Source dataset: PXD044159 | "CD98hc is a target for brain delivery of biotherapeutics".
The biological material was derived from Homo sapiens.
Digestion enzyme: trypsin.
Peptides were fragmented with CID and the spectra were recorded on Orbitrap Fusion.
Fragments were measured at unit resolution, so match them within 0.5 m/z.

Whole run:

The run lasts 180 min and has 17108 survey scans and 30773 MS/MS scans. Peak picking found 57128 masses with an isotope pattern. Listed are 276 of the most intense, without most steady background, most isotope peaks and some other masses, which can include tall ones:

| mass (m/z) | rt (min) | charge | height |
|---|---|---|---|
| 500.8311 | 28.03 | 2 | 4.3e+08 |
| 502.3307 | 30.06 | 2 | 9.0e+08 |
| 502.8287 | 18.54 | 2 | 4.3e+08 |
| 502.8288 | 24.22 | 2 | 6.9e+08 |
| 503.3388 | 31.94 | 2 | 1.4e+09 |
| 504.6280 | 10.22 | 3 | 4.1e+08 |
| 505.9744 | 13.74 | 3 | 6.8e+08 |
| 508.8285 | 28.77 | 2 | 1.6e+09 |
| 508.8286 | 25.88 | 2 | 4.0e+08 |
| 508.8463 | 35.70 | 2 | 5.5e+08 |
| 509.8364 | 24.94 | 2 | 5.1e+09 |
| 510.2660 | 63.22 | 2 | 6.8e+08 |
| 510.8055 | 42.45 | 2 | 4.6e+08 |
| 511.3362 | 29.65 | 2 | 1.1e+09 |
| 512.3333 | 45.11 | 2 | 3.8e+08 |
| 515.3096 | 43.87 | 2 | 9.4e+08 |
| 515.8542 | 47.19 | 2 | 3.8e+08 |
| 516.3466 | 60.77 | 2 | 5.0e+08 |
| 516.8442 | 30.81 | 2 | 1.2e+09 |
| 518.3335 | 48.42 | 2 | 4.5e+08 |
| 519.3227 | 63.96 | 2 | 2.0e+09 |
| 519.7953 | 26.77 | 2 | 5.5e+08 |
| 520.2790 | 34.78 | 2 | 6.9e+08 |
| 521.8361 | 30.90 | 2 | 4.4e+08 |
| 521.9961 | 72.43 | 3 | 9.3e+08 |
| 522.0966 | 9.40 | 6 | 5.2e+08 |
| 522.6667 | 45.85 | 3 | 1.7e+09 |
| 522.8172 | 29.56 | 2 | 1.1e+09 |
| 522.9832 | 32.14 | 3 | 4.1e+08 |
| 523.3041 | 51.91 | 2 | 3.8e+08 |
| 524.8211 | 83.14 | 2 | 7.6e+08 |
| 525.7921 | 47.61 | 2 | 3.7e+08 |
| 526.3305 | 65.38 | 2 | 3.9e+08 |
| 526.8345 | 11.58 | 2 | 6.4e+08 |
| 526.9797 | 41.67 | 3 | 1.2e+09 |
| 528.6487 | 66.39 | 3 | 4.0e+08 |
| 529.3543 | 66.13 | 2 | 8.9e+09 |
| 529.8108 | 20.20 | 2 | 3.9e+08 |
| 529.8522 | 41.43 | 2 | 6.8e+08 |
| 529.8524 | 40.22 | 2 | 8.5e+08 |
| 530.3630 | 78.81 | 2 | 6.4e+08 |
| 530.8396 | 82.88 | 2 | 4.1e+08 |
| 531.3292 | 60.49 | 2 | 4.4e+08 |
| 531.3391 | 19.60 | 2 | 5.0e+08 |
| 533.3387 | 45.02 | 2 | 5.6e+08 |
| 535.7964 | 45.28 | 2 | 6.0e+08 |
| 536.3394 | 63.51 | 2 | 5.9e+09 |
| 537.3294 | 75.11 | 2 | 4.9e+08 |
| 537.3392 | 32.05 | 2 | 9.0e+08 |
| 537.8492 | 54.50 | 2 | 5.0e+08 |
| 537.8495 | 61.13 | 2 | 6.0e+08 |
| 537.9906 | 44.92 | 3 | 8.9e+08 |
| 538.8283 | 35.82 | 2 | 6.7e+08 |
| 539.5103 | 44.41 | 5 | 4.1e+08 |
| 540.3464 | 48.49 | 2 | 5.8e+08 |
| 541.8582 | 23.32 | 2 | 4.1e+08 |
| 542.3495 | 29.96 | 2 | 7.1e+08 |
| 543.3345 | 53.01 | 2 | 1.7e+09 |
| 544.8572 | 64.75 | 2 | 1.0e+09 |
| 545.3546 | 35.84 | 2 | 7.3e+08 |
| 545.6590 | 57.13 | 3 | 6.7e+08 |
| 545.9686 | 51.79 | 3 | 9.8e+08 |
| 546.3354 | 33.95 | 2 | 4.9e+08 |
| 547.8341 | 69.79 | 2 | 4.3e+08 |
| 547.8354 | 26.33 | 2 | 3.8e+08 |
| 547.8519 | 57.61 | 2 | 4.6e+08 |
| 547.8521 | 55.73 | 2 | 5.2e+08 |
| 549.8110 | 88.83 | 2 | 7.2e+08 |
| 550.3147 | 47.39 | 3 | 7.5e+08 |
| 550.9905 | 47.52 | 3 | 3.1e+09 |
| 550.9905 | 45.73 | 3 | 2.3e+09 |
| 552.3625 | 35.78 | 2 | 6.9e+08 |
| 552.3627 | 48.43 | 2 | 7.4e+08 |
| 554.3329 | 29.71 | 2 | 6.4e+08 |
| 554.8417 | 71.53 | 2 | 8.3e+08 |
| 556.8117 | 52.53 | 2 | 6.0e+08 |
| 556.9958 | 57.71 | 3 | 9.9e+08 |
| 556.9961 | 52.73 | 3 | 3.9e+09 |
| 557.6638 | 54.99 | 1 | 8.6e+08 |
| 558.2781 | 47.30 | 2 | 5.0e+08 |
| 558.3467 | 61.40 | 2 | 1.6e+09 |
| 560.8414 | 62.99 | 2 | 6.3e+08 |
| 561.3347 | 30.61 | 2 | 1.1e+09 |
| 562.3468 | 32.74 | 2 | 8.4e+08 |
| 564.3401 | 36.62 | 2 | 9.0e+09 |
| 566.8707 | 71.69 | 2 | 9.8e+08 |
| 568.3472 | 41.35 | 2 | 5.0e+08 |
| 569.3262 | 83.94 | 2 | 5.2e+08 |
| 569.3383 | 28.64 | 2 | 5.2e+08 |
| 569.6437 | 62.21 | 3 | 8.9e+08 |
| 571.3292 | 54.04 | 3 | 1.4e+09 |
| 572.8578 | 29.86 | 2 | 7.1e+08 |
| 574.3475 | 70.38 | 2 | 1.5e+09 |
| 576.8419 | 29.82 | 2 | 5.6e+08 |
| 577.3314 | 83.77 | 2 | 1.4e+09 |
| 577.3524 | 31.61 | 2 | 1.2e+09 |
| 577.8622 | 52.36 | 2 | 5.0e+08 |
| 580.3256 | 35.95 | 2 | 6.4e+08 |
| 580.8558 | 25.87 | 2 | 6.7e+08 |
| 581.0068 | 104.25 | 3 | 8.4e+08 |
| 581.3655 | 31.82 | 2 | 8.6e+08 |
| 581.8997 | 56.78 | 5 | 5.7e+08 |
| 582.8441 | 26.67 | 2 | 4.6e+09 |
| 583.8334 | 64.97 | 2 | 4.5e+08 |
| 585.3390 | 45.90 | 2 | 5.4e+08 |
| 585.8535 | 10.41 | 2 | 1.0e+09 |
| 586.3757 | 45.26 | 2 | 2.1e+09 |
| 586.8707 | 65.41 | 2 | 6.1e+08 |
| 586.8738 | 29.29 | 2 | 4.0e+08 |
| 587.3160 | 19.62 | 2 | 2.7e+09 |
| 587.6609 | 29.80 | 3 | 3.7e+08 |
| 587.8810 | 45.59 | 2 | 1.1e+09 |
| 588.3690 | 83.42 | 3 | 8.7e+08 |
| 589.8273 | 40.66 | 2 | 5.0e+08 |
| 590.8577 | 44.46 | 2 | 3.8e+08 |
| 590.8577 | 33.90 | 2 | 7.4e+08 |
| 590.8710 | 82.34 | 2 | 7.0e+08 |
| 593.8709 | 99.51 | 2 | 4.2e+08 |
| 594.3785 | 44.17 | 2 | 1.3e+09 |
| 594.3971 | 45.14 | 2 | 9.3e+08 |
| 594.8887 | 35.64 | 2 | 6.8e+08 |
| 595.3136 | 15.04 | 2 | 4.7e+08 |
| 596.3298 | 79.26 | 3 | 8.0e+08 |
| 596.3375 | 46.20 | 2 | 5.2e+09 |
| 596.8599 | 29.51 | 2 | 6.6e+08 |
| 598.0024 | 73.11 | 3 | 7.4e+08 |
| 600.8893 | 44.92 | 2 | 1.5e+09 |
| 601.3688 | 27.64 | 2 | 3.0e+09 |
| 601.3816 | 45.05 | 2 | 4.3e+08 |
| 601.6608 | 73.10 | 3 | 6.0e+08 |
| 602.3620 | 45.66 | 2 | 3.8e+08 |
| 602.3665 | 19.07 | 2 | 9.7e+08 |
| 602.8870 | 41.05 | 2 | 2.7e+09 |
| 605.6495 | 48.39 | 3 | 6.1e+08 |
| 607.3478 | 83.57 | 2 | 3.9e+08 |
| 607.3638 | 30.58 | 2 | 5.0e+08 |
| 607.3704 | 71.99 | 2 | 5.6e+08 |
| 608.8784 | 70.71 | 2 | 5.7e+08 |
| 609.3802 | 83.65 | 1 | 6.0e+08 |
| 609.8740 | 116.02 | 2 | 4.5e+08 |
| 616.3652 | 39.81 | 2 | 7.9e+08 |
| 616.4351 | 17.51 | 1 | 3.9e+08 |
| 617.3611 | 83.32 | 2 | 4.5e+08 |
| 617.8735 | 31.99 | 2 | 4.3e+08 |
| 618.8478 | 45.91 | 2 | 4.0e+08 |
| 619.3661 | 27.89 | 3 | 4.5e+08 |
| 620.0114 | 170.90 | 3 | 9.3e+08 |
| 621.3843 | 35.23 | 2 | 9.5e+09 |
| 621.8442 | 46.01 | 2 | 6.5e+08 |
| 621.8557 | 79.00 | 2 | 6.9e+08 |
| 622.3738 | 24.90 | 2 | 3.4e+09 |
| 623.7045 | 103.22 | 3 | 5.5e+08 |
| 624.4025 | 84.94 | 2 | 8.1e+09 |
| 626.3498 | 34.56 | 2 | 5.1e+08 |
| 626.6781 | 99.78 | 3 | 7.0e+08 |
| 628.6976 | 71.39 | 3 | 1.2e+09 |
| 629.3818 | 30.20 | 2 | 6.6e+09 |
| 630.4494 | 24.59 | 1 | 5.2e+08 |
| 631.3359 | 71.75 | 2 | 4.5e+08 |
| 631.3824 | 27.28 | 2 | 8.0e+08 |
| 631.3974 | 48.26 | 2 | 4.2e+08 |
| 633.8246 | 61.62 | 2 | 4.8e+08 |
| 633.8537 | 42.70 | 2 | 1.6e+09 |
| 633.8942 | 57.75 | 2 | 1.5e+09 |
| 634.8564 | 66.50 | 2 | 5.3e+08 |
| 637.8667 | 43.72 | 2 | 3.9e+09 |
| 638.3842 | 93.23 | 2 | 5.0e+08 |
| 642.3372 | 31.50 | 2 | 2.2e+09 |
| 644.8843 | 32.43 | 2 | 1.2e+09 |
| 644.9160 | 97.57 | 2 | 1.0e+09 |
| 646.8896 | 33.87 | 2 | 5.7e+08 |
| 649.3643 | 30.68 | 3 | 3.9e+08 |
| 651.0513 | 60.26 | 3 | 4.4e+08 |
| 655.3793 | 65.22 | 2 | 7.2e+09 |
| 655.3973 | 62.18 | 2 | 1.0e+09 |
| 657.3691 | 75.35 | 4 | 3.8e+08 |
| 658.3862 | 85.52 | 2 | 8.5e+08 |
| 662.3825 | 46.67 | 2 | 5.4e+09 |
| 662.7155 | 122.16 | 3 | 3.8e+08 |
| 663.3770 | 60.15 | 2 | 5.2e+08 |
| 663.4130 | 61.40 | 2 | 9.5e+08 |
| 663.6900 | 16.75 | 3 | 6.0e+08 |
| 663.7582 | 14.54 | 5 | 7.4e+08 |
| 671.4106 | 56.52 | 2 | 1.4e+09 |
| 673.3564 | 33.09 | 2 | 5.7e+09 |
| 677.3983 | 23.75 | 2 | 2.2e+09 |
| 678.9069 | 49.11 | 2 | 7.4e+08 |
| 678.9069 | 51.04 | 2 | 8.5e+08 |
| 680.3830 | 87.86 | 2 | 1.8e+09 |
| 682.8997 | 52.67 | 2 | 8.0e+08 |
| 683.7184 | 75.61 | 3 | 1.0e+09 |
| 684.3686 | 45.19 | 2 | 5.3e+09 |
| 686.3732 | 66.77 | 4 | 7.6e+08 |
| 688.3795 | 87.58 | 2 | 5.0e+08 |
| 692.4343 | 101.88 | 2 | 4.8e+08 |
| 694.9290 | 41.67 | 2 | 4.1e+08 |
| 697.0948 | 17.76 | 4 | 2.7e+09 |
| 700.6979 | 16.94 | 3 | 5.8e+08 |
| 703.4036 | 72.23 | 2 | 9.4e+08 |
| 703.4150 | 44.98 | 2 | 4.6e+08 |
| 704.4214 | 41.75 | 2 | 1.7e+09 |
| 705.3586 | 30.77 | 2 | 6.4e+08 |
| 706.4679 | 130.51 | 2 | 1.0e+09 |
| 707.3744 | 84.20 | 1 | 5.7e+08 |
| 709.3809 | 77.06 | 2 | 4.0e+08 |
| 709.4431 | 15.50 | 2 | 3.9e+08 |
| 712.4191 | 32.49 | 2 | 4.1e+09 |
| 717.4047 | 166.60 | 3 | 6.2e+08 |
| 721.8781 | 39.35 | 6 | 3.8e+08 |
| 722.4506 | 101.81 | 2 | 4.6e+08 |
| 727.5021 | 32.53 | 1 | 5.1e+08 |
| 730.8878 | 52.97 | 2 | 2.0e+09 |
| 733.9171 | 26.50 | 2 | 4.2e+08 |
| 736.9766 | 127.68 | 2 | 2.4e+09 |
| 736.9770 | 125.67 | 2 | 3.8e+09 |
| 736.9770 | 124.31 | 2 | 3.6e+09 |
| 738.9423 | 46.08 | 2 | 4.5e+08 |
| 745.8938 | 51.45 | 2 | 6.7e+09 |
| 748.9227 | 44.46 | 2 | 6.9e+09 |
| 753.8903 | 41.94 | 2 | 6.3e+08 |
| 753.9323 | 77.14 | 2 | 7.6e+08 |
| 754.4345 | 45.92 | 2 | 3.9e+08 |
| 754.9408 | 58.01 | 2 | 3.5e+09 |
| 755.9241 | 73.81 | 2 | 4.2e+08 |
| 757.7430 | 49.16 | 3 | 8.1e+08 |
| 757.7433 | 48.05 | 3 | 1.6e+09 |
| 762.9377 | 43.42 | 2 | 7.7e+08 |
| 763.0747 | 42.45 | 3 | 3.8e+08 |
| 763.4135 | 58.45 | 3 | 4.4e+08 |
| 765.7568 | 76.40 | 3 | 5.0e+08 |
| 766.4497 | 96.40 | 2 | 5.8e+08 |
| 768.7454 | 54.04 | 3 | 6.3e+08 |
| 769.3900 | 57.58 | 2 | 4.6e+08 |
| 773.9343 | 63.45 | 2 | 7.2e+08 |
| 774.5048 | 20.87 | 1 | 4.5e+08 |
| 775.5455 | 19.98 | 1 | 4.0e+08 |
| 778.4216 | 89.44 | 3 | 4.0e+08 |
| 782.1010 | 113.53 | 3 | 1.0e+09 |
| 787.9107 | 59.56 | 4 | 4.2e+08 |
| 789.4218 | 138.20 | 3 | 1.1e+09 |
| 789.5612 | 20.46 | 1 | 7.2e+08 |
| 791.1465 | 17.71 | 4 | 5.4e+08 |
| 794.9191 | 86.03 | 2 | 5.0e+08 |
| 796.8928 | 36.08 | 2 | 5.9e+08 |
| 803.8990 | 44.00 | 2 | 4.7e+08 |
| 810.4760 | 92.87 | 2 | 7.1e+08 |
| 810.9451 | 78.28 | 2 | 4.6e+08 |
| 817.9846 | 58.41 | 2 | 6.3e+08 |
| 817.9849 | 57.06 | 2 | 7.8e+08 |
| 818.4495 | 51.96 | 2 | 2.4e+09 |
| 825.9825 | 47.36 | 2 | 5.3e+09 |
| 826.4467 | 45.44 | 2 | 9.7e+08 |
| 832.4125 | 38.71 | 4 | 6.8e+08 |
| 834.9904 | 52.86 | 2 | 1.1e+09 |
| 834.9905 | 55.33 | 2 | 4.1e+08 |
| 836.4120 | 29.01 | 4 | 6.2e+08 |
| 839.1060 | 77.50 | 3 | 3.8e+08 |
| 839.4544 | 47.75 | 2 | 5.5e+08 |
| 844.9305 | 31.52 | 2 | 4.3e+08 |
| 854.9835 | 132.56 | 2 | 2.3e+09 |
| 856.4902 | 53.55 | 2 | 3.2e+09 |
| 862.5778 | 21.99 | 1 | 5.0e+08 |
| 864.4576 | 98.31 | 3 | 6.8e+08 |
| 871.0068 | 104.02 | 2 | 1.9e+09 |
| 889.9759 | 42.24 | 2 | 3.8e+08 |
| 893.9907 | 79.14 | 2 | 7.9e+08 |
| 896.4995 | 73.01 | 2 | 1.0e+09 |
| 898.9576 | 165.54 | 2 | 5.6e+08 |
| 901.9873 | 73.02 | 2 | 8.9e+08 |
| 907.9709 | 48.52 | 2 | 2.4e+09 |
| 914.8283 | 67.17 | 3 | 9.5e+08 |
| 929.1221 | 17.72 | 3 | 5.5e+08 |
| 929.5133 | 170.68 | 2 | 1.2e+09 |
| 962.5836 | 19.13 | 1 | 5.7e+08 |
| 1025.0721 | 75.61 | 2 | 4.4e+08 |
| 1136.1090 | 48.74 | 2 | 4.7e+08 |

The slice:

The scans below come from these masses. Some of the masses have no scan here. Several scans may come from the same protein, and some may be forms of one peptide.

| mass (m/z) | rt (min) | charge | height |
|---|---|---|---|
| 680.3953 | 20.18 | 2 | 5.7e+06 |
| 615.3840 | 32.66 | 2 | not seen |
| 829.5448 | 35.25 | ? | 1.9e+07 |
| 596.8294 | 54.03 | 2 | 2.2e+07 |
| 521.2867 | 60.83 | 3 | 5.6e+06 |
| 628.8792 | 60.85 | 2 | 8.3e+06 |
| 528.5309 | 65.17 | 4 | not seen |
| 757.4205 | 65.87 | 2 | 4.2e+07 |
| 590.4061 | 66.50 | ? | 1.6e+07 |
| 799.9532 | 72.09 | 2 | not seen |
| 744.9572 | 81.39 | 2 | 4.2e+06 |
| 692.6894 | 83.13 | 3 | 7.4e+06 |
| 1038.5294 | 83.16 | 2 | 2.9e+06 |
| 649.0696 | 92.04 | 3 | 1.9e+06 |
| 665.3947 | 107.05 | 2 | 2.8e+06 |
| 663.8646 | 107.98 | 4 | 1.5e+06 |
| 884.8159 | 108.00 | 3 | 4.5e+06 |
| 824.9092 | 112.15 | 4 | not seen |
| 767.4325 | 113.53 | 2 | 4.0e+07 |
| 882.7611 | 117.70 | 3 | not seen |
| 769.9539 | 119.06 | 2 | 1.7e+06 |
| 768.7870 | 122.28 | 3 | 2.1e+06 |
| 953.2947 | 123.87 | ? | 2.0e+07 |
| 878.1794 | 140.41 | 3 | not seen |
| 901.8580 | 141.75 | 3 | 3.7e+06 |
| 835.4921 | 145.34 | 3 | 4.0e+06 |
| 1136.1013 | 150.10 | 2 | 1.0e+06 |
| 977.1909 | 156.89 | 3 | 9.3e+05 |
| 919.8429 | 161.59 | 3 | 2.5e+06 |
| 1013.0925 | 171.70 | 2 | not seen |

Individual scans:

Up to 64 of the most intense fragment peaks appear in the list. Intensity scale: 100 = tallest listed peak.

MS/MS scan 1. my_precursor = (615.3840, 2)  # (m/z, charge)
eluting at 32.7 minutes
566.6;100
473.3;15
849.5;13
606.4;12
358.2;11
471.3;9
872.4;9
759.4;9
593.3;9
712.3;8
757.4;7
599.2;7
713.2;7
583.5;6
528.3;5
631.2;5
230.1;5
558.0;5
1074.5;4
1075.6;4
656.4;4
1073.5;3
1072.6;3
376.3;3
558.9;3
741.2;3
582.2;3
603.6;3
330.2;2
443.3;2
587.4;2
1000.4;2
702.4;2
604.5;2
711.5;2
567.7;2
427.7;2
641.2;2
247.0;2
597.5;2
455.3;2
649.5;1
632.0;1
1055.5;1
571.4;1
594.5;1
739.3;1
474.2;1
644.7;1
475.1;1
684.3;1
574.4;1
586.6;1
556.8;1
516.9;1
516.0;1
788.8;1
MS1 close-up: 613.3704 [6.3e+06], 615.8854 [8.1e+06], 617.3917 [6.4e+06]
Ions assigned:
y1 +K[+229.1629]	376.3
y2 +P	473.3
y4 +GT	631.2
y5 +A	702.4
y6 +G	759.4
y7 +L	872.4
b1 +[+229.1629]-Q	358.2
b2 +L	471.3
b3 +G	528.3
b4 +A	599.2
b5 +G	656.4
b6 +T	757.4
a1	330.2
a2	443.3
parent-H2O 2+	606.4
y2 isotope	474.2
Putative peptide: [+229.1629]-QLGAGTPK[+229.1629]
Probability: 0.99
Protein: SEC14-like protein 2 (SEC14L2, O76054)

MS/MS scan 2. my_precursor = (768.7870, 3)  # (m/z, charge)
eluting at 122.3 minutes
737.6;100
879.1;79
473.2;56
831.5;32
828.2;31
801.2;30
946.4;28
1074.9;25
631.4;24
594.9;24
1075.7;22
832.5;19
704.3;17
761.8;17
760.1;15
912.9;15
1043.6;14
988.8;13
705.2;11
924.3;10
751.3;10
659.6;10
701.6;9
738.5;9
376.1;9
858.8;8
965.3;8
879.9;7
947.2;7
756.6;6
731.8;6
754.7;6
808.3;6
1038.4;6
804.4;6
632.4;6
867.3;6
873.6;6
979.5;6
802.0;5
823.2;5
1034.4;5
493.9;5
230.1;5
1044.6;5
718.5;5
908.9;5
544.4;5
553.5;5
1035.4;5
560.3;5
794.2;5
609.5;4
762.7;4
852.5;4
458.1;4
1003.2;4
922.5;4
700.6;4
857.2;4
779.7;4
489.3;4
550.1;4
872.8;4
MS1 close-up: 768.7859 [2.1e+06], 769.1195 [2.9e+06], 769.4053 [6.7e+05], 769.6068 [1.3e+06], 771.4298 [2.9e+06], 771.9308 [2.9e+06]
Ions assigned:
y1 +K[+229.1629]	376.1
y2 +L	489.3
y3 +A	560.3
y4 +A	631.4
y5 +S	718.5
y6 +L	831.5
y8 +PD	1043.6
y10 2+ +TK[+229.1629]	751.3
y11 2+ +V	801.2
y12 2+ +D	858.8
y13 2+ +M	924.3
y14 2+ +E	988.8
y14 3+	659.6
b4	704.3
b9 2+	737.6
b14 2+	965.3
y4 isotope	632.4
y6 isotope	832.5
y8 isotope	1044.6
Putative peptide: [+229.1629]-VEMDVTK[+229.1629]PDLSAALK[+229.1629]
Probability: 0.99
Protein: Neurofilament light polypeptide (NEFL, P07196)

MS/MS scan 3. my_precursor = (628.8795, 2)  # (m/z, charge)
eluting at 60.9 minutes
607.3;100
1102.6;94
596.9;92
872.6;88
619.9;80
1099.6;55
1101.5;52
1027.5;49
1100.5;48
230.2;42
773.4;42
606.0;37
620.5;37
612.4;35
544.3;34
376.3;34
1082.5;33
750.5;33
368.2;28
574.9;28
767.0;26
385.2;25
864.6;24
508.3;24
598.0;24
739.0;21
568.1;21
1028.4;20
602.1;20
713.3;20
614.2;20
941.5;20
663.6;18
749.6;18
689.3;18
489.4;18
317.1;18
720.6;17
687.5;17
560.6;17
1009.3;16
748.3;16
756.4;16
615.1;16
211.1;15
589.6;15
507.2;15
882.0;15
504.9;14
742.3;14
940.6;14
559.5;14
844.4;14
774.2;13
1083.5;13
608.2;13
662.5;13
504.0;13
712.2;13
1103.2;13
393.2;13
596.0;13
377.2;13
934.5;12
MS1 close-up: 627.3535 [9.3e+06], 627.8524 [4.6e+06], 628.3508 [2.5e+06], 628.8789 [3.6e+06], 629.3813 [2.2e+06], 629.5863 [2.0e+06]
Ions assigned:
y3 +PLR	385.2
y5 +QV	612.4
y6 +T	713.3
y9 +GGL	940.6
b1 +[+229.1629]-S	317.1
b4 +GGL	544.3
b6 +TQ	773.4
b7 +V	872.6
b9 +PL	1082.5
y3-NH3	368.2
b6-NH3	756.4
a8	941.5
parent-H2O 2+	619.9
b6 isotope	774.2
b9 isotope	1083.5
Putative peptide: [+229.1629]-SGGLTQVPLR
Probability: 0.99
Protein: Chordin (CHRD, Q9H2X0)

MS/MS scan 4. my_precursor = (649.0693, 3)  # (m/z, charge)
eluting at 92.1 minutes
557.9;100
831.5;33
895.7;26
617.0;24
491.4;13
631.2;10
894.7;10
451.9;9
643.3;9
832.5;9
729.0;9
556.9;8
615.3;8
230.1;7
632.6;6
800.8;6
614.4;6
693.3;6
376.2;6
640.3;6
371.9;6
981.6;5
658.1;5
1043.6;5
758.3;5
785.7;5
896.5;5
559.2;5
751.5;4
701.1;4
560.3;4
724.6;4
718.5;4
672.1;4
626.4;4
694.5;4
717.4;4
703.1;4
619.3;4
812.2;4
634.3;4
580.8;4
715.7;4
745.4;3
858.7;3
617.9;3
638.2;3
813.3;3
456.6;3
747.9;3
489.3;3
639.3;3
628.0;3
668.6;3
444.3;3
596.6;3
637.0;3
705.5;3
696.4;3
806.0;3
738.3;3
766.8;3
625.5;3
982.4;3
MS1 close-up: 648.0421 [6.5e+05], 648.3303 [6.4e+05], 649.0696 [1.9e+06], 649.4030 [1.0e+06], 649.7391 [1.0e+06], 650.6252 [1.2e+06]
Against scan 2, the neutral mass is about 359.15 Da lighter. The peaks in common include that scan's y1, y2, y4, y5, y6, y8 and y10 2+. Moved by the same mass, divided by the ion's charge: that scan's b9 2+ to 557.9 (b6 2+ here).
Ions assigned:
y1 +K[+229.1629]	376.2
y2 +L	489.3
y4 +AA	631.2
y5 +S	718.5
y6 +L	831.5
y8 +PD	1043.6
y9 2+ +K[+229.1629]	701.1
y10 2+ +T	751.5
b2 +[+229.1629]-DV	444.3
b4 2+ +TK[+229.1629]	451.9
b6 2+ +PD	557.9
b10 2+	729.0
b5-H2O	981.6
b5-H2O 2+	491.4
parent-H2O 3+	643.3
y6 isotope	832.5
b5-H2O isotope	982.4
Putative peptide: [+229.1629]-DVTK[+229.1629]PDLSAALK[+229.1629]
Probability: 0.99
Protein: Neurofilament light polypeptide (NEFL, P07196)

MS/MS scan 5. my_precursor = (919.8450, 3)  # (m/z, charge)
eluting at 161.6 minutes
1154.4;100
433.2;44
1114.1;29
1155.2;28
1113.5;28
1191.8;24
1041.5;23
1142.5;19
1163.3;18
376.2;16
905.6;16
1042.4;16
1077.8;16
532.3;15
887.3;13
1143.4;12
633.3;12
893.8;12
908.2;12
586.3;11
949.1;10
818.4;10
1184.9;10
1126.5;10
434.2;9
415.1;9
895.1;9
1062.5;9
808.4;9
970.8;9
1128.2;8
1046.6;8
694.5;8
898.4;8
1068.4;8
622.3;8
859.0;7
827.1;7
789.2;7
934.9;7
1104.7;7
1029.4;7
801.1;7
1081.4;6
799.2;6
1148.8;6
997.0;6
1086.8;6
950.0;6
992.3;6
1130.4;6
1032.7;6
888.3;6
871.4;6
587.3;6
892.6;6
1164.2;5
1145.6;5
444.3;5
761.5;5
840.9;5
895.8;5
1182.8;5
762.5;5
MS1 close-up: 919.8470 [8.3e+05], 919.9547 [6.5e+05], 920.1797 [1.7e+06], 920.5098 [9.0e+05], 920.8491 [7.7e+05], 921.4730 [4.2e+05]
Ions assigned:
y1 +K[+229.1629]	376.2
y2 +G	433.2
y3 +V	532.3
y4 +T	633.3
y5 +Q	761.5
y6 +G	818.4
y7 +S	905.6
y15 2+	808.4
y16 2+ +T	859.0
y21 2+	1086.8
b5	586.3
b8 +PTS	871.4
b10 +GI	1041.5
b11 +T	1142.5
b17 2+	840.9
b20 2+ +TAS	970.8
b23 2+ +GQT	1113.5
b24 2+ +V	1163.3
b24-H2O 2+	1154.4
y23 2+ or b25 2+	1191.8
y2 isotope	434.2
b5 isotope	587.3
b10 isotope	1042.4
b11 isotope	1143.4
Putative peptide: FLDPLPTSGITPGATVLTASGQTVGK[+229.1629]
Probability: 0.99
Protein: Iron-sulfur cluster assembly factor IBA57, mitochondrial (IBA57, Q5T440)

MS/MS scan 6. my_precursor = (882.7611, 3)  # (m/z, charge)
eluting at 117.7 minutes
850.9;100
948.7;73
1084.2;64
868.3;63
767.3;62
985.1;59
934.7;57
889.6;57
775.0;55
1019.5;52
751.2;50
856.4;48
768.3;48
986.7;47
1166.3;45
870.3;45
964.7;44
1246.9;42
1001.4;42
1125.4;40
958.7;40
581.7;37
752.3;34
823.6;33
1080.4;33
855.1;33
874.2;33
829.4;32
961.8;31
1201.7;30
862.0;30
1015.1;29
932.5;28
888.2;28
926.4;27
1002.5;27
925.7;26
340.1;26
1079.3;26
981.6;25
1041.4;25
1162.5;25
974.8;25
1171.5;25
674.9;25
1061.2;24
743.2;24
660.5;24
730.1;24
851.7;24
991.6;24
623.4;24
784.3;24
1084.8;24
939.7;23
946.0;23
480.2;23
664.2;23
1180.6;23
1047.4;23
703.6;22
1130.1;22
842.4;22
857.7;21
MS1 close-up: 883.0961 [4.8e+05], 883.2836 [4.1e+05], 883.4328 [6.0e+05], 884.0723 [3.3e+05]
Ions assigned:
y4	480.2
y6 +AI	664.2
y7 +S	751.2
y8 +H	888.2
y9 +L	1001.4
y14 2+	784.3
y15 2+ +D	842.4
b8	1079.3
b12 2+	743.2
b13 2+ +C[+57.0215]	823.6
b15 2+ +LH	948.7
b18 2+ +SAI	1084.2
y21-H2O 2+	1171.5
b9-H2O	1162.5
y21 2+ or b9	1180.6
y9 isotope	1002.5
Putative peptide: [+229.1629]-GSSC[+57.0215]FPVDTTGFC[+57.0215]LHSAIYAAR
Probability: 0.90
Protein: Beta-adducin (ADD2, P35612)

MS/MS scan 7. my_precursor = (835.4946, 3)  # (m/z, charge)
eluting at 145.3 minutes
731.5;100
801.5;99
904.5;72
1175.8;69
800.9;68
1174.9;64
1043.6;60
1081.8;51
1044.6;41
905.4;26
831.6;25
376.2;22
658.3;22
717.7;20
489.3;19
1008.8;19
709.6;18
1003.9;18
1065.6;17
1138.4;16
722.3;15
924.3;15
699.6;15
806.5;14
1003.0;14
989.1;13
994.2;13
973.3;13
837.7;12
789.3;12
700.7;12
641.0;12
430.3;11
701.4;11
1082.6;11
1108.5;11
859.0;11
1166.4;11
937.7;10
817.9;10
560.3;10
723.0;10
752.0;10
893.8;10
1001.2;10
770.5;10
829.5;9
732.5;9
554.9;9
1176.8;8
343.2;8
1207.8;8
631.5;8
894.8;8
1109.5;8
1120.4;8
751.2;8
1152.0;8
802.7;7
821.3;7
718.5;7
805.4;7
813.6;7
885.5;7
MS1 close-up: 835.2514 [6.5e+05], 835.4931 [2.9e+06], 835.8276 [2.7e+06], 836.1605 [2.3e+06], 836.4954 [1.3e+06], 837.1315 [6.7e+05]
Relative to scan 2, the neutral mass is about 200.12 Da heavier. Recurring here: scan 2's y2, y3, y4, y6, y8, y11 2+, y13 2+ and y14 2+. Shifted by that mass, divided by the ion's charge: scan 2's b4 to 904.5 (b6 here), b9 2+ to 837.7 (b11 2+ here).
Ions assigned:
y1 +K[+229.1629]	376.2
y2 +L	489.3
y3 +A	560.3
y4 +A	631.5
y6 +LS	831.6
y8 +PD	1043.6
y11 2+ +VTK[+229.1629]	800.9
y13 2+ +MD	924.3
y14 2+ +E	989.1
y16 2+ +SV	1081.8
b1 +[+229.1629]-I	343.2
b2 +S	430.3
b4 +VE	658.3
b5 +M	789.3
b6 +D	904.5
b9 2+ +VTK[+229.1629]	731.5
b11 2+ +PD	837.7
b13 2+ +LS	937.7
b14 2+ +A	973.3
b15 2+ +A	1008.8
y6-H2O	813.6
y9 2+ or y5-NH3	701.4
b6 isotope	905.4
y8 isotope	1044.6
Putative peptide: [+229.1629]-ISVEMDVTK[+229.1629]PDLSAALK[+229.1629]
Probability: 0.99
Protein: Neurofilament light polypeptide (NEFL, P07196)

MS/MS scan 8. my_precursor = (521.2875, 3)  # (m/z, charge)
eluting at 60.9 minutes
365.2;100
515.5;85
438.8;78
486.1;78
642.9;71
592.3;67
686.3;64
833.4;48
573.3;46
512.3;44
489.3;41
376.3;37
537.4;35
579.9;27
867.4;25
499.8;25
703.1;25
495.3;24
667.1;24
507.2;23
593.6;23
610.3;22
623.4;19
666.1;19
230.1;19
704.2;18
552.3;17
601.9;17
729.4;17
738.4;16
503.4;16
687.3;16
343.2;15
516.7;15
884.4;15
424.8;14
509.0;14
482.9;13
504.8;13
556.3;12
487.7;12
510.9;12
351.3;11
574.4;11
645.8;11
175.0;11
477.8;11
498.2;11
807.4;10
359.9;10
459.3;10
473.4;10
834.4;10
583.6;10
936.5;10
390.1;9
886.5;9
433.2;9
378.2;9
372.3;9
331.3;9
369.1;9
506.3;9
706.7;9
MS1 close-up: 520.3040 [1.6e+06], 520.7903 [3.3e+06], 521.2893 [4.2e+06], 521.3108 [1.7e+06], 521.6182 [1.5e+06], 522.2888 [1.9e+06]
Ions assigned:
y1 +R	175.0
y4 +VQG	459.3
y5 +N	573.3
y6 +L	686.3
y7 +F	833.4
b4	592.3
b5 +H	729.4
b5 2+	365.2
b6 2+ +F	438.8
b7 2+ +L	495.3
b8 2+ +N	552.3
b9 2+ +V	601.9
b10 2+ +Q	666.1
y5-NH3	556.3
y8 2+ or b7-H2O 2+	486.1
parent-H2O 3+	515.5
y5 isotope	574.4
y6 isotope	687.3
y7 isotope	834.4
Putative peptide: [+229.1629]-AGYAHFLNVQGR
Probability: 0.99
Protein: Iron-sulfur cluster assembly factor IBA57, mitochondrial (IBA57, Q5T440)

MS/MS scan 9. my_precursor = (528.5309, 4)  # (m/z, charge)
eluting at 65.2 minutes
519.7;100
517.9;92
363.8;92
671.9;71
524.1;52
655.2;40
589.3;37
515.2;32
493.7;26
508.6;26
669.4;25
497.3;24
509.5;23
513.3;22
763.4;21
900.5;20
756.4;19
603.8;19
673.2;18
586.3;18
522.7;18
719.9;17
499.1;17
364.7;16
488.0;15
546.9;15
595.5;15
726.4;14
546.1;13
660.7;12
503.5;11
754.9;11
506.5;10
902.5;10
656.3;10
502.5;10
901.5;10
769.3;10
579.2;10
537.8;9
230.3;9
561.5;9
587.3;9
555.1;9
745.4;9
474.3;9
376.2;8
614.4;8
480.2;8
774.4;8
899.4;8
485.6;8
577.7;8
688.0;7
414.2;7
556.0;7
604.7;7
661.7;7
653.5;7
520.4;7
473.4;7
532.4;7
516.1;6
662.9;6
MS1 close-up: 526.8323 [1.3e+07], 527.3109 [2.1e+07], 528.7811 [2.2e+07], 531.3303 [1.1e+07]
Ions assigned: none
Putative peptide: no confident match

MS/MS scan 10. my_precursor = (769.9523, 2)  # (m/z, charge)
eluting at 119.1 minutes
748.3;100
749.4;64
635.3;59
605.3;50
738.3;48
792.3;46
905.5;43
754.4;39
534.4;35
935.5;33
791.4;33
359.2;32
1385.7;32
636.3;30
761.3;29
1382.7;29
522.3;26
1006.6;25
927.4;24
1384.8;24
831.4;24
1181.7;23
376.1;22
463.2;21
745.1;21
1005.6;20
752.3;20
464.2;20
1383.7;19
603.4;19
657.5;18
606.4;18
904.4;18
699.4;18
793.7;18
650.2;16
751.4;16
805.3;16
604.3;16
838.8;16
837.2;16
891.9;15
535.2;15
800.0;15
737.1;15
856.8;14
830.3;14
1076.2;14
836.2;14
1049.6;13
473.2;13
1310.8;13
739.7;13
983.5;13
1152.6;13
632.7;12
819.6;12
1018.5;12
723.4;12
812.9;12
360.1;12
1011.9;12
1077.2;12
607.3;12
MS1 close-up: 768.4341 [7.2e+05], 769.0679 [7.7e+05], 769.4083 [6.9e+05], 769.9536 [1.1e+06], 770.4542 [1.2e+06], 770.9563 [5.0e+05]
Ions assigned:
y1 +K[+229.1629]	376.1
y2 +S	463.2
y3 +A	534.4
y4 +A	605.3
y5 +W	791.4
y6 +L	904.4
b1 +[+229.1629]-E	359.2
b2 +Y	522.3
b3 +I	635.3
b4 +L	748.3
b6 +WA	1005.6
y4 isotope	606.4
b3 isotope	636.3
Putative peptide: [+229.1629]-EYILWAASK[+229.1629]
Probability: 0.99
Protein: Phosphatidylinositol 4-kinase alpha (PI4KA, P42356)

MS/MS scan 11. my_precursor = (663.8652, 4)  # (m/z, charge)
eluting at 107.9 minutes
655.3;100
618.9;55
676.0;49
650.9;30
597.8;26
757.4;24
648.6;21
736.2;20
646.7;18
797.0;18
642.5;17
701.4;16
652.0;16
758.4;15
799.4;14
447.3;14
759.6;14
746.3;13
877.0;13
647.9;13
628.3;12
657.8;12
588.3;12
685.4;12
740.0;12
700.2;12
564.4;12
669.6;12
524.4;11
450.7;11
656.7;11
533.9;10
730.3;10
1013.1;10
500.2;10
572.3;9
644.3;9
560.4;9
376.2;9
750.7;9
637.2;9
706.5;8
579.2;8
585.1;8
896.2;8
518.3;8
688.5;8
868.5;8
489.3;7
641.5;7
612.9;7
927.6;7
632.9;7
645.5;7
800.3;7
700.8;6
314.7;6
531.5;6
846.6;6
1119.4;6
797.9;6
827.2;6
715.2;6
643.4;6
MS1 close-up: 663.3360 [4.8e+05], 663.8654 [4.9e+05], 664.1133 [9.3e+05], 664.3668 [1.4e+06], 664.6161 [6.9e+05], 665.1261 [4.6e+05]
Ions assigned:
y1 +K[+229.1629]	376.2
y2 +A	447.3
y3 +A	518.3
y8 2+	533.9
y11 2+ +NGL	676.0
y12 2+ +Q	740.0
y13 2+ +N	797.0
y14 2+ +C[+57.0215]	877.0
y14 3+	585.1
y15 2+ +T	927.6
b4	572.3
b5 +I	685.4
b6 +N	799.4
y10 2+ or y15 3+	618.9
b6 isotope	800.3
Putative peptide: [+229.1629]-GGIDINTC[+57.0215]NQNGLNALHLAAK[+229.1629]
Probability: 0.98
Protein: Ankyrin-2 (ANK2, Q01484)

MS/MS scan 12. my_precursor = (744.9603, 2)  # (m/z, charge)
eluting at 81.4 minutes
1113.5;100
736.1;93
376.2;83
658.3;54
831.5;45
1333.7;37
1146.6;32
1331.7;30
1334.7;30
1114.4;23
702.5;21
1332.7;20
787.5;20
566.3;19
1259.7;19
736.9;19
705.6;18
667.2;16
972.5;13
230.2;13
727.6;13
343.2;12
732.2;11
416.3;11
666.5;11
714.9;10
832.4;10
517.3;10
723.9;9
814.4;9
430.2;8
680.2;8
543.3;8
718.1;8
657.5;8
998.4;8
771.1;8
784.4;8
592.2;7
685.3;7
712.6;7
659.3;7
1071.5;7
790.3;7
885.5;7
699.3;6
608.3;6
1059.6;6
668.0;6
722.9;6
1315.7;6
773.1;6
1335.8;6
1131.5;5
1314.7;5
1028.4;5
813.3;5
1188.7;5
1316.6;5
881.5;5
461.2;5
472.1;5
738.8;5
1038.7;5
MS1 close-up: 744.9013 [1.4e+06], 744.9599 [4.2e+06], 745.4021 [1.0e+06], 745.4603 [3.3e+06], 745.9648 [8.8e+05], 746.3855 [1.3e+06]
Ions assigned:
y1 +K[+229.1629]	376.2
y4 +LGR	702.5
y5 +E	831.5
y5 2+	416.3
y7 +LD	1059.6
y8 +S	1146.6
b1 +[+229.1629]-L	343.2
b2 +S	430.2
b3 +L	543.3
b4 +D	658.3
b5 +E	787.5
b8 +LGR	1113.5
y4-NH3	685.3
y5-NH3	814.4
parent-H2O 2+	736.1
b4 isotope	659.3
y5 isotope	832.4
b8 isotope	1114.4
Putative peptide: [+229.1629]-LSLDELGRK[+229.1629]
Probability: 0.95
Protein: Sodium/potassium-transporting ATPase subunit alpha-2 (ATP1A2, P50993)

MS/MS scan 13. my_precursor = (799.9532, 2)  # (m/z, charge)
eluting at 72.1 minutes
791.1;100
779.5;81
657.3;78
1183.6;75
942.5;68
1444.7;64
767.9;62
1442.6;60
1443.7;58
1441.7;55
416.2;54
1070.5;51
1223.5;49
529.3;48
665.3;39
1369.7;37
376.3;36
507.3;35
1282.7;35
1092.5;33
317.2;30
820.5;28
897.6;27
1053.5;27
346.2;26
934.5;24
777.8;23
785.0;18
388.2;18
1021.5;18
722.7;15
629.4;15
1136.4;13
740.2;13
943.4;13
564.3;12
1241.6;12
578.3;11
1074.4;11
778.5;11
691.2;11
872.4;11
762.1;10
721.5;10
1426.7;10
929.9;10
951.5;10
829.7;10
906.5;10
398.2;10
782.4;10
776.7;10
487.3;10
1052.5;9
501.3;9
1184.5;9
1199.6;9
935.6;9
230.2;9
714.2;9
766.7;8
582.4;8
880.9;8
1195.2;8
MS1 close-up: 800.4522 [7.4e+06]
Ions assigned:
y1 +K[+229.1629]	376.3
y2 +M	507.3
y3 +A	578.3
y4 +S	665.3
y5 +N	779.5
y6 +Y	942.5
y7 +Q	1070.5
y8 +L	1183.6
y9 +V	1282.7
b1 +[+229.1629]-S	317.2
b2 +V	416.2
b3 +L	529.3
b4 +Q	657.3
b5 +Y	820.5
b6 +N	934.5
b7 +S	1021.5
b8 +A	1092.5
b9 +M	1223.5
y7-NH3	1053.5
b2-H2O	398.2
b8-H2O	1074.4
a2	388.2
a3	501.3
a4	629.4
a6	906.5
parent-H2O 2+	791.1
b6 isotope	935.6
y6 isotope	943.4
y8 isotope	1184.5
Putative peptide: [+229.1629]-SVLQYNSAMK[+229.1629]
Probability: 0.99
Protein: Phosphatidylinositol 4-kinase alpha (PI4KA, P42356)

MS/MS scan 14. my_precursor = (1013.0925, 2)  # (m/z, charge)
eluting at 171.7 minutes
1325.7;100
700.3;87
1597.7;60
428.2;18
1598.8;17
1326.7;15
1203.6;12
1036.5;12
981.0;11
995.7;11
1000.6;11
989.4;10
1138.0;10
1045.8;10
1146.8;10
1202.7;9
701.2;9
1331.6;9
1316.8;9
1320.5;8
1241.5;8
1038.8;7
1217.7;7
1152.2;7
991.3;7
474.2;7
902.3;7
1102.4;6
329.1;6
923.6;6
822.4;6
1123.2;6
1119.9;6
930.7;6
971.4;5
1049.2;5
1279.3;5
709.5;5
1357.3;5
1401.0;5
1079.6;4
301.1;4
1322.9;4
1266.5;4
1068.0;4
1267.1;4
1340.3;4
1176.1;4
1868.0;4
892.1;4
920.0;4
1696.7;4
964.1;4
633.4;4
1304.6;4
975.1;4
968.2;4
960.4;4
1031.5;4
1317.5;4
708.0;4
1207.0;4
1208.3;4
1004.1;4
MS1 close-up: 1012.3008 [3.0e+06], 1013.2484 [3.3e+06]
Ions assigned:
y4	474.2
y6 +PE	700.3
y8 +SD	902.3
y9 +S	989.4
y10 +L	1102.4
y11 +T	1203.6
y12 +I	1316.8
y15 +PAL	1597.7
y16 +V	1696.7
b1 +[+229.1629]-V	329.1
b2 +V	428.2
b5 +PAL	709.5
b6 +I	822.4
b7 +T	923.6
b8 +L	1036.5
b11 +SSD	1325.7
y9-H2O	971.4
a1	301.1
parent-H2O 2+	1004.1
y6 isotope	701.2
b11 isotope	1326.7
y15 isotope	1598.8
Putative peptide: [+229.1629]-VVPALITLSSDPEISVR
Probability: 0.99
Protein: Isoform 2 of RAB11-binding protein RELCH (RELCH, Q9P260-2)

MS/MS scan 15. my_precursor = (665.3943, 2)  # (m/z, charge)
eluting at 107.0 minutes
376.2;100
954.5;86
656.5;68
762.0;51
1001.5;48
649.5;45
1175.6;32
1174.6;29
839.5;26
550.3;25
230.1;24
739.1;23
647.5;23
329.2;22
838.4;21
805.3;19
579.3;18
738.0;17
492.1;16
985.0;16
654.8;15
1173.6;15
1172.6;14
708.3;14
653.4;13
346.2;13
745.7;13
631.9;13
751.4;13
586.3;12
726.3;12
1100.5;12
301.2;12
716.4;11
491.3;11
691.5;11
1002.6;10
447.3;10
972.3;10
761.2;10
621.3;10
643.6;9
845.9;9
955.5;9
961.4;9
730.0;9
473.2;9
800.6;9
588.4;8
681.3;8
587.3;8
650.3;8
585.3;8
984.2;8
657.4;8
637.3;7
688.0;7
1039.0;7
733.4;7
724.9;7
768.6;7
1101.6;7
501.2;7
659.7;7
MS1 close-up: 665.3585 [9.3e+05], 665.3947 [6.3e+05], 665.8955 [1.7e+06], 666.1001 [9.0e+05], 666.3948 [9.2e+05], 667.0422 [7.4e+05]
Ions assigned:
y1 +K[+229.1629]	376.2
y2 +D	491.3
y4 +FL	751.4
y5 +S	838.4
y6 +Y	1001.5
y6 2+	501.2
b1 +[+229.1629]-V	329.2
b2 +Y	492.1
b3 +S	579.3
b4 +F	726.3
b5 +L	839.5
b6 +D	954.5
y3-H2O	586.3
y4-H2O	733.4
b4-H2O	708.3
a1	301.2
parent-H2O 2+	656.5
b6 isotope	955.5
y6 isotope	1002.6
Putative peptide: [+229.1629]-VYSFLDK[+229.1629]
Probability: 0.99
Protein: Nucleoporin NUP188 (NUP188, Q5SRE5)

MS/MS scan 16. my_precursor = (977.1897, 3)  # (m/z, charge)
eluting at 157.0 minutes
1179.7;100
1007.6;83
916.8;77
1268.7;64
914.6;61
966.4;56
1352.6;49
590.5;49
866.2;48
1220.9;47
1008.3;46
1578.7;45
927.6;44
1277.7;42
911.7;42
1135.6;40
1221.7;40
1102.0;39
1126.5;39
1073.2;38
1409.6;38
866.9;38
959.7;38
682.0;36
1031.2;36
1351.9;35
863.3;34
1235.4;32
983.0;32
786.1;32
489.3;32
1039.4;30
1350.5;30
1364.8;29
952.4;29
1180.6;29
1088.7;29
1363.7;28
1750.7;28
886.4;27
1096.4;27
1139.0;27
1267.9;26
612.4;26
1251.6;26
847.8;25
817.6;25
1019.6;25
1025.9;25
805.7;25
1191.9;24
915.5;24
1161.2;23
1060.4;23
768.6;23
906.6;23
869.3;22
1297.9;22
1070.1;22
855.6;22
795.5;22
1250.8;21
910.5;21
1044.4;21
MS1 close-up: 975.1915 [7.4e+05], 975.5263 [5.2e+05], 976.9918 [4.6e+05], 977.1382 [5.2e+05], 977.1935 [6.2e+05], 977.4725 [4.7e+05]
Ions assigned:
y2 +LK[+229.1629]	489.3
y8	1179.7
y9 +A	1250.8
y10 +T	1351.9
y14 2+	817.6
y15 2+ +W	910.5
y17 2+ +PP	1007.6
b10	1352.6
b11 +G	1409.6
b21 2+	1220.9
b19-H2O 2+	1096.4
b20-H2O 2+	1161.2
y3 or y8 2+	590.5
y8 isotope	1180.6
Putative peptide: [+229.1629]-APPYQEPPWGGPATAPYSLETLK[+229.1629] via the M+1 peak
Probability: 0.95
Protein: Kanadaptin (SLC4A1AP, Q9BWU0)

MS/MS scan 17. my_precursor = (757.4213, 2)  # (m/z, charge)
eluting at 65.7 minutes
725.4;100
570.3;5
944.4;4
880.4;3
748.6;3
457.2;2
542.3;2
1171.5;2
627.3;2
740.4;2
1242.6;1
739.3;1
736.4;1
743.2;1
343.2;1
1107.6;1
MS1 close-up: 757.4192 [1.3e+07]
Ions assigned:
y8	944.4
y10 +NI	1171.5
b1 +[+229.1629]-L	343.2
b2 +N	457.2
b3 +I	570.3
b9	1242.6
a3	542.3
parent-H2O 2+	748.6
Putative peptide: [+229.1629]-LNIPM[+15.9949]SQVNPR
Probability: 0.90
Protein: Sodium/potassium-transporting ATPase subunit alpha-2 (ATP1A2, P50993)

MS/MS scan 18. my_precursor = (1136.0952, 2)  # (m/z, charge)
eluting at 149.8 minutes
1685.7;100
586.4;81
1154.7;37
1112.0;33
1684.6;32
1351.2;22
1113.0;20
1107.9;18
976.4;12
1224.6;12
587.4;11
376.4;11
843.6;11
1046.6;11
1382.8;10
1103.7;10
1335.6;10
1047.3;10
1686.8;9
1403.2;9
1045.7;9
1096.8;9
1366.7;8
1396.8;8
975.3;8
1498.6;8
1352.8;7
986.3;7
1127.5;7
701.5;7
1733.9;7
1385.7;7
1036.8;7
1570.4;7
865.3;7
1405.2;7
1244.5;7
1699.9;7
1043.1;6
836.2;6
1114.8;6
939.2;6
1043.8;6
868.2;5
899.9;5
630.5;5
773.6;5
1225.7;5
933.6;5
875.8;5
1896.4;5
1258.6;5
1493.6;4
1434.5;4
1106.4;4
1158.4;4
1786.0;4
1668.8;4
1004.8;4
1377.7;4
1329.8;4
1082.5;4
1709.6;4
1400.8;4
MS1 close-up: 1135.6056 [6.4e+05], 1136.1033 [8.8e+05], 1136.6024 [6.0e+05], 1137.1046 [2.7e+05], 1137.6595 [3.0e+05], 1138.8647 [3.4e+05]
Ions assigned:
y1 +K[+229.1629]	376.4
y3 +PL	586.4
y4 +D	701.5
y9	1224.6
y11 +AA	1366.7
b7	976.4
b14	1685.7
b11-NH3	1335.6
b14-NH3	1668.8
y3 isotope	587.4
y9 isotope	1225.7
b14 isotope	1686.8
Putative peptide: [+229.1629]-QSTQ[+0.9840]VMAASMSAFDPLK[+229.1629]
Probability: 0.25
Also possible: [+229.1629]-Q[+0.9840]STQVMAASMSAFDPLK[+229.1629], 0.10
These differ only in where the modification sits.
Protein: Protein TFG (TFG, Q92734), if the peptide is right

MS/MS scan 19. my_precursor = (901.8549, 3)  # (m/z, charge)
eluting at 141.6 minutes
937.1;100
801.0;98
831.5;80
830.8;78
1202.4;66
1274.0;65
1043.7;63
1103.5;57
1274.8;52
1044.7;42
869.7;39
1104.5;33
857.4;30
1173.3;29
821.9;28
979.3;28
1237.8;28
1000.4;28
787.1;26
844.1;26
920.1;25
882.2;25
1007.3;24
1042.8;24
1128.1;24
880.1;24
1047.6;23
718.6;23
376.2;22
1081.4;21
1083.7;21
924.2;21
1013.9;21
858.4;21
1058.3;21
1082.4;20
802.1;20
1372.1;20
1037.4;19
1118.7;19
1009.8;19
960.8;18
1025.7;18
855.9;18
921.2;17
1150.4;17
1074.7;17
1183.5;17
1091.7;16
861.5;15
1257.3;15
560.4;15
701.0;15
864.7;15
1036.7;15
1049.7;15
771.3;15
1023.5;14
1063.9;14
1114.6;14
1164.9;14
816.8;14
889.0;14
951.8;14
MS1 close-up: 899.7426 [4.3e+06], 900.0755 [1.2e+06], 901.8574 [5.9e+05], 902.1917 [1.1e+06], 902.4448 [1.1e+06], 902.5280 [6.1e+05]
Against scan 7, the neutral mass is about 199.08 Da heavier. Recurring here: scan 7's y1, y3, y6, y8, y11 2+ and y13 2+. Moved by the same mass, divided by the ion's charge: that scan's b4 to 857.4 (b6 here), b6 to 1103.5 (b8 here), b9 2+ to 830.8 (b11 2+ here), b11 2+ to 937.1 (b13 2+ here).
Ions assigned:
y1 +K[+229.1629]	376.2
y3 +AL	560.4
y5 +SA	718.6
y6 +L	831.5
y8 +PD	1043.7
y9 2+ +K[+229.1629]	701.0
y11 2+ +VT	801.0
y13 2+ +MD	924.2
b6	857.4
b8 +MD	1103.5
b11 2+ +VTK[+229.1629]	830.8
b13 2+ +PD	937.1
b18 2+	1164.9
y18 2+ or b9	1202.4
y8 isotope	1044.7
b8 isotope	1104.5
Putative peptide: [+229.1629]-AQISVEMDVTK[+229.1629]PDLSAALK[+229.1629]
Probability: 0.99
Protein: Neurofilament light polypeptide (NEFL, P07196)

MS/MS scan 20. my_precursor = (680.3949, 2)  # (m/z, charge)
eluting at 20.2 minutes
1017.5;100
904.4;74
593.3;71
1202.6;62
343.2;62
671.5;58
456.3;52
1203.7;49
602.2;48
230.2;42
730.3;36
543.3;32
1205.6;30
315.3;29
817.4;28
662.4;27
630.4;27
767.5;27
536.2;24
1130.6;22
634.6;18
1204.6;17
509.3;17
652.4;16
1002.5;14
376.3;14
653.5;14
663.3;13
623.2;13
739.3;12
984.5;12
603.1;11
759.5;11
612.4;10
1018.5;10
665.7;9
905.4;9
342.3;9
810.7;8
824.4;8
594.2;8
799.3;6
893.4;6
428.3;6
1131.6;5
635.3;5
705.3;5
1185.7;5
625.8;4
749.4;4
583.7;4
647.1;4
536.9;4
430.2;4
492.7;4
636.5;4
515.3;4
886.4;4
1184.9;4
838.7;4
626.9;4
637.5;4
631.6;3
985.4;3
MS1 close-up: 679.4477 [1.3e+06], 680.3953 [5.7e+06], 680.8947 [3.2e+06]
Ions assigned:
y1 +K[+229.1629]	376.3
y2 +C[+57.0215]	536.2
y3 +G	593.3
y4 +H	730.3
y5 +S	817.4
y6 +S	904.4
y7 +I	1017.5
y7 2+	509.3
b1 +[+229.1629]-I	343.2
b2 +I	456.3
b3 +S	543.3
b4 +S	630.4
b5 +H	767.5
b6 +G	824.4
b7 +C[+57.0215]	984.5
y5-H2O	799.3
y6-H2O	886.4
b4-H2O	612.4
b5-H2O	749.4
a1	315.3
a2	428.3
a3	515.3
parent-H2O 2+	671.5
y3 isotope	594.2
b4 isotope	631.6
y6 isotope	905.4
b7 isotope	985.4
y7 isotope	1018.5
Putative peptide: [+229.1629]-IISSHGC[+57.0215]K[+229.1629]
Probability: 0.99
Protein: Sodium/potassium-transporting ATPase subunit alpha-2 (ATP1A2, P50993)

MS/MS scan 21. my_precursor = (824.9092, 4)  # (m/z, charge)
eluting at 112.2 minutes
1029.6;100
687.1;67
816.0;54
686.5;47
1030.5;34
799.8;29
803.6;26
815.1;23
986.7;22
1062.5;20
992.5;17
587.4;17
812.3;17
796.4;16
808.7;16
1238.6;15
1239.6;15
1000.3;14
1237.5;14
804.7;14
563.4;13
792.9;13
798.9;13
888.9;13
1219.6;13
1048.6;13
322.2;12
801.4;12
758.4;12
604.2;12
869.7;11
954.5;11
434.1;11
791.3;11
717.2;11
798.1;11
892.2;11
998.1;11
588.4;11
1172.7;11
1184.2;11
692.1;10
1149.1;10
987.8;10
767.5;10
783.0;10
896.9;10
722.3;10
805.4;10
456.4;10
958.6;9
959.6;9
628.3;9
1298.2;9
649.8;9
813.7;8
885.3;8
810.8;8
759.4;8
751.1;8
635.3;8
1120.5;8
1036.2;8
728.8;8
Ions assigned: none
Putative peptide: no reliable match

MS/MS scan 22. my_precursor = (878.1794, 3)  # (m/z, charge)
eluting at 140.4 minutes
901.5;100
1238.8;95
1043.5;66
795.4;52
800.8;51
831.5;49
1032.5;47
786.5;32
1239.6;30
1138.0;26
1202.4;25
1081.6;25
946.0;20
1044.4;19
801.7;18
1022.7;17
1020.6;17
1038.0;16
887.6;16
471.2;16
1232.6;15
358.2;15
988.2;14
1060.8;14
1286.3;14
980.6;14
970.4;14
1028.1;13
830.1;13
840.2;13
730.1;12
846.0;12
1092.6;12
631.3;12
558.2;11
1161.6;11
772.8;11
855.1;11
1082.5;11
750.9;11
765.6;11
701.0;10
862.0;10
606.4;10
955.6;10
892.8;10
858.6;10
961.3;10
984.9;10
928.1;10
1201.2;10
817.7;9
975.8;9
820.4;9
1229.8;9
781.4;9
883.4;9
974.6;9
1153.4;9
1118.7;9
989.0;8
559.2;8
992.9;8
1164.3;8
Compared with scan 19, the neutral mass is about 71.03 Da lighter. Shared peaks include that scan's y6, y8, y9 2+ and y11 2+. Moved by the same mass, divided by the ion's charge: scan 19's b6 to 786.5 (b5 here), b8 to 1032.5 (b7 here), b11 2+ to 795.4 (b10 2+ here), b13 2+ to 901.5 (b12 2+ here).
Ions assigned:
y4	631.3
y6 +LS	831.5
y8 +PD	1043.5
y9 2+ +K[+229.1629]	701.0
y11 2+ +VT	800.8
y12 2+ +D	858.6
y15 2+ +VEM	1038.0
y16 2+ +S	1081.6
b1 +[+229.1629]-Q	358.2
b2 +I	471.2
b3 +S	558.2
b5 +VE	786.5
b7 +MD	1032.5
b9 +VT	1232.6
b10 2+ +K[+229.1629]	795.4
b12 2+ +PD	901.5
b15-H2O 2+	1028.1
y8 isotope	1044.4
Putative peptide: [+229.1629]-QISVEMDVTK[+229.1629]PDLSAALK[+229.1629]
Probability: 0.99
Protein: Neurofilament light polypeptide (NEFL, P07196)

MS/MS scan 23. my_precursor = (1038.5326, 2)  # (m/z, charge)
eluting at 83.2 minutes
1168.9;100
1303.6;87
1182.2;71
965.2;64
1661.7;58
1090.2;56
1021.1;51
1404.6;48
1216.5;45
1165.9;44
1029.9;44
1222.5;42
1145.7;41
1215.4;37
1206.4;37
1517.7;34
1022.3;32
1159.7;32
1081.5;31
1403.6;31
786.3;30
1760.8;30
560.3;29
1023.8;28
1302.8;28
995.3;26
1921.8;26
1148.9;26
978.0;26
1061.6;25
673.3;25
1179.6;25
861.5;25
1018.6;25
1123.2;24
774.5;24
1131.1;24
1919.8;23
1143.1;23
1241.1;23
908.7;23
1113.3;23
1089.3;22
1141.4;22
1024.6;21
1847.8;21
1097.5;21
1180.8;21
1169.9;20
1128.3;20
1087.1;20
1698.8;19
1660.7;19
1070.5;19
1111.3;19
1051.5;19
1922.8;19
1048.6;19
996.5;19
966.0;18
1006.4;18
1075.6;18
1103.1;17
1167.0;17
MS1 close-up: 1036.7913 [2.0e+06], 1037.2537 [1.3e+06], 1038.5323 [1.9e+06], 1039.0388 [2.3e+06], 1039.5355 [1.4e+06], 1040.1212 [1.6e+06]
Ions assigned:
y9	995.3
y11 +GY	1215.4
y12 +S	1302.8
y13 +T	1403.6
y16 +GSI	1660.7
b4	560.3
b5 +I	673.3
b6 +T	774.5
b7 +S	861.5
b9 +GY	1081.5
y10-NH3	1141.4
Putative peptide: [+229.1629]-SVGSITSGYSQSSQVFGR
Probability: 0.85
Protein: Neurofilament light polypeptide (NEFL, P07196)

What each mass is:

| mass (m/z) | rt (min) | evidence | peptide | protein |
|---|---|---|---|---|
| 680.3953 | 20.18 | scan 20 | [+229.1629]-IISSHGC[+57.0215]K[+229.1629] | ATP1A2 |
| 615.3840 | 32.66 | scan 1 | [+229.1629]-QLGAGTPK[+229.1629] | SEC14L2 |
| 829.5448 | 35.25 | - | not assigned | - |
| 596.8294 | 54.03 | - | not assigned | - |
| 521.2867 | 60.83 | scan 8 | [+229.1629]-AGYAHFLNVQGR | IBA57 |
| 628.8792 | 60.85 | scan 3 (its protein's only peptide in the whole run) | [+229.1629]-SGGLTQVPLR | CHRD (rests on one peptide) |
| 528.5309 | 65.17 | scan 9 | not assigned | - |
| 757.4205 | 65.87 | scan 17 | [+229.1629]-LNIPM[+15.9949]SQVNPR | ATP1A2 |
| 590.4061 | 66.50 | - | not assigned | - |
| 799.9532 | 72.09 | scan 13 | [+229.1629]-SVLQYNSAMK[+229.1629] | PI4KA |
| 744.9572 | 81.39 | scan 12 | [+229.1629]-LSLDELGRK[+229.1629] | ATP1A2 |
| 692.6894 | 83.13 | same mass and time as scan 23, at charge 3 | [+229.1629]-SVGSITSGYSQSSQVFGR | NEFL |
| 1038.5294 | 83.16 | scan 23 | [+229.1629]-SVGSITSGYSQSSQVFGR | NEFL |
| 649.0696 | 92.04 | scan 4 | [+229.1629]-DVTK[+229.1629]PDLSAALK[+229.1629] | NEFL |
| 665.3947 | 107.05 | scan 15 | [+229.1629]-VYSFLDK[+229.1629] | NUP188 |
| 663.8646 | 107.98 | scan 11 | [+229.1629]-GGIDINTC[+57.0215]NQNGLNALHLAAK[+229.1629] | ANK2 |
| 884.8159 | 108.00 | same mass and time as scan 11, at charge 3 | [+229.1629]-GGIDINTC[+57.0215]NQNGLNALHLAAK[+229.1629] | ANK2 |
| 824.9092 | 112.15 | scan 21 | not assigned | - |
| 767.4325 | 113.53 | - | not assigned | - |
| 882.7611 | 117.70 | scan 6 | [+229.1629]-GSSC[+57.0215]FPVDTTGFC[+57.0215]LHSAIYAAR | ADD2 |
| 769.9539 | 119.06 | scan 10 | [+229.1629]-EYILWAASK[+229.1629] | PI4KA |
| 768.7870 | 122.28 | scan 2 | [+229.1629]-VEMDVTK[+229.1629]PDLSAALK[+229.1629] | NEFL |
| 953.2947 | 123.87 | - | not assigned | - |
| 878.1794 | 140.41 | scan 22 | [+229.1629]-QISVEMDVTK[+229.1629]PDLSAALK[+229.1629] | NEFL |
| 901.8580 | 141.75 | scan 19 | [+229.1629]-AQISVEMDVTK[+229.1629]PDLSAALK[+229.1629] | NEFL |
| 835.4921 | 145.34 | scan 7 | [+229.1629]-ISVEMDVTK[+229.1629]PDLSAALK[+229.1629] | NEFL |
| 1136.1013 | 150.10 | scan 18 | [+229.1629]-QSTQ[+0.9840]VMAASMSAFDPLK[+229.1629] (only a guess) | TFG, if the peptide is right |
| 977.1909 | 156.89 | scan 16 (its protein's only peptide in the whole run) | [+229.1629]-APPYQEPPWGGPATAPYSLETLK[+229.1629] via the M+1 peak | SLC4A1AP (rests on one peptide) |
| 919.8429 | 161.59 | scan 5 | FLDPLPTSGITPGATVLTASGQTVGK[+229.1629] | IBA57 |
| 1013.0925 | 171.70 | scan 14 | [+229.1629]-VVPALITLSSDPEISVR | RELCH |

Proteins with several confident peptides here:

- Scans 2, 4, 7, 19, 22 and 23: 6 peptides of Neurofilament light polypeptide (NEFL, P07196). These scans cover residues 241-259 and 404-421 of its 543 residues.
- Scans 5 and 8: 2 peptides of Iron-sulfur cluster assembly factor IBA57, mitochondrial (IBA57, Q5T440). These scans cover residues 94-105 and 284-309 of its 356 residues.
- Scans 10 and 13: 2 peptides of Phosphatidylinositol 4-kinase alpha (PI4KA, P42356). These scans cover residues 843-852 and 1671-1679 of its 2102 residues.
- Scans 12, 17 and 20: 3 peptides of Sodium/potassium-transporting ATPase subunit alpha-2 (ATP1A2, P50993). These scans cover residues 44-52, 203-210 and 645-655 of its 1020 residues.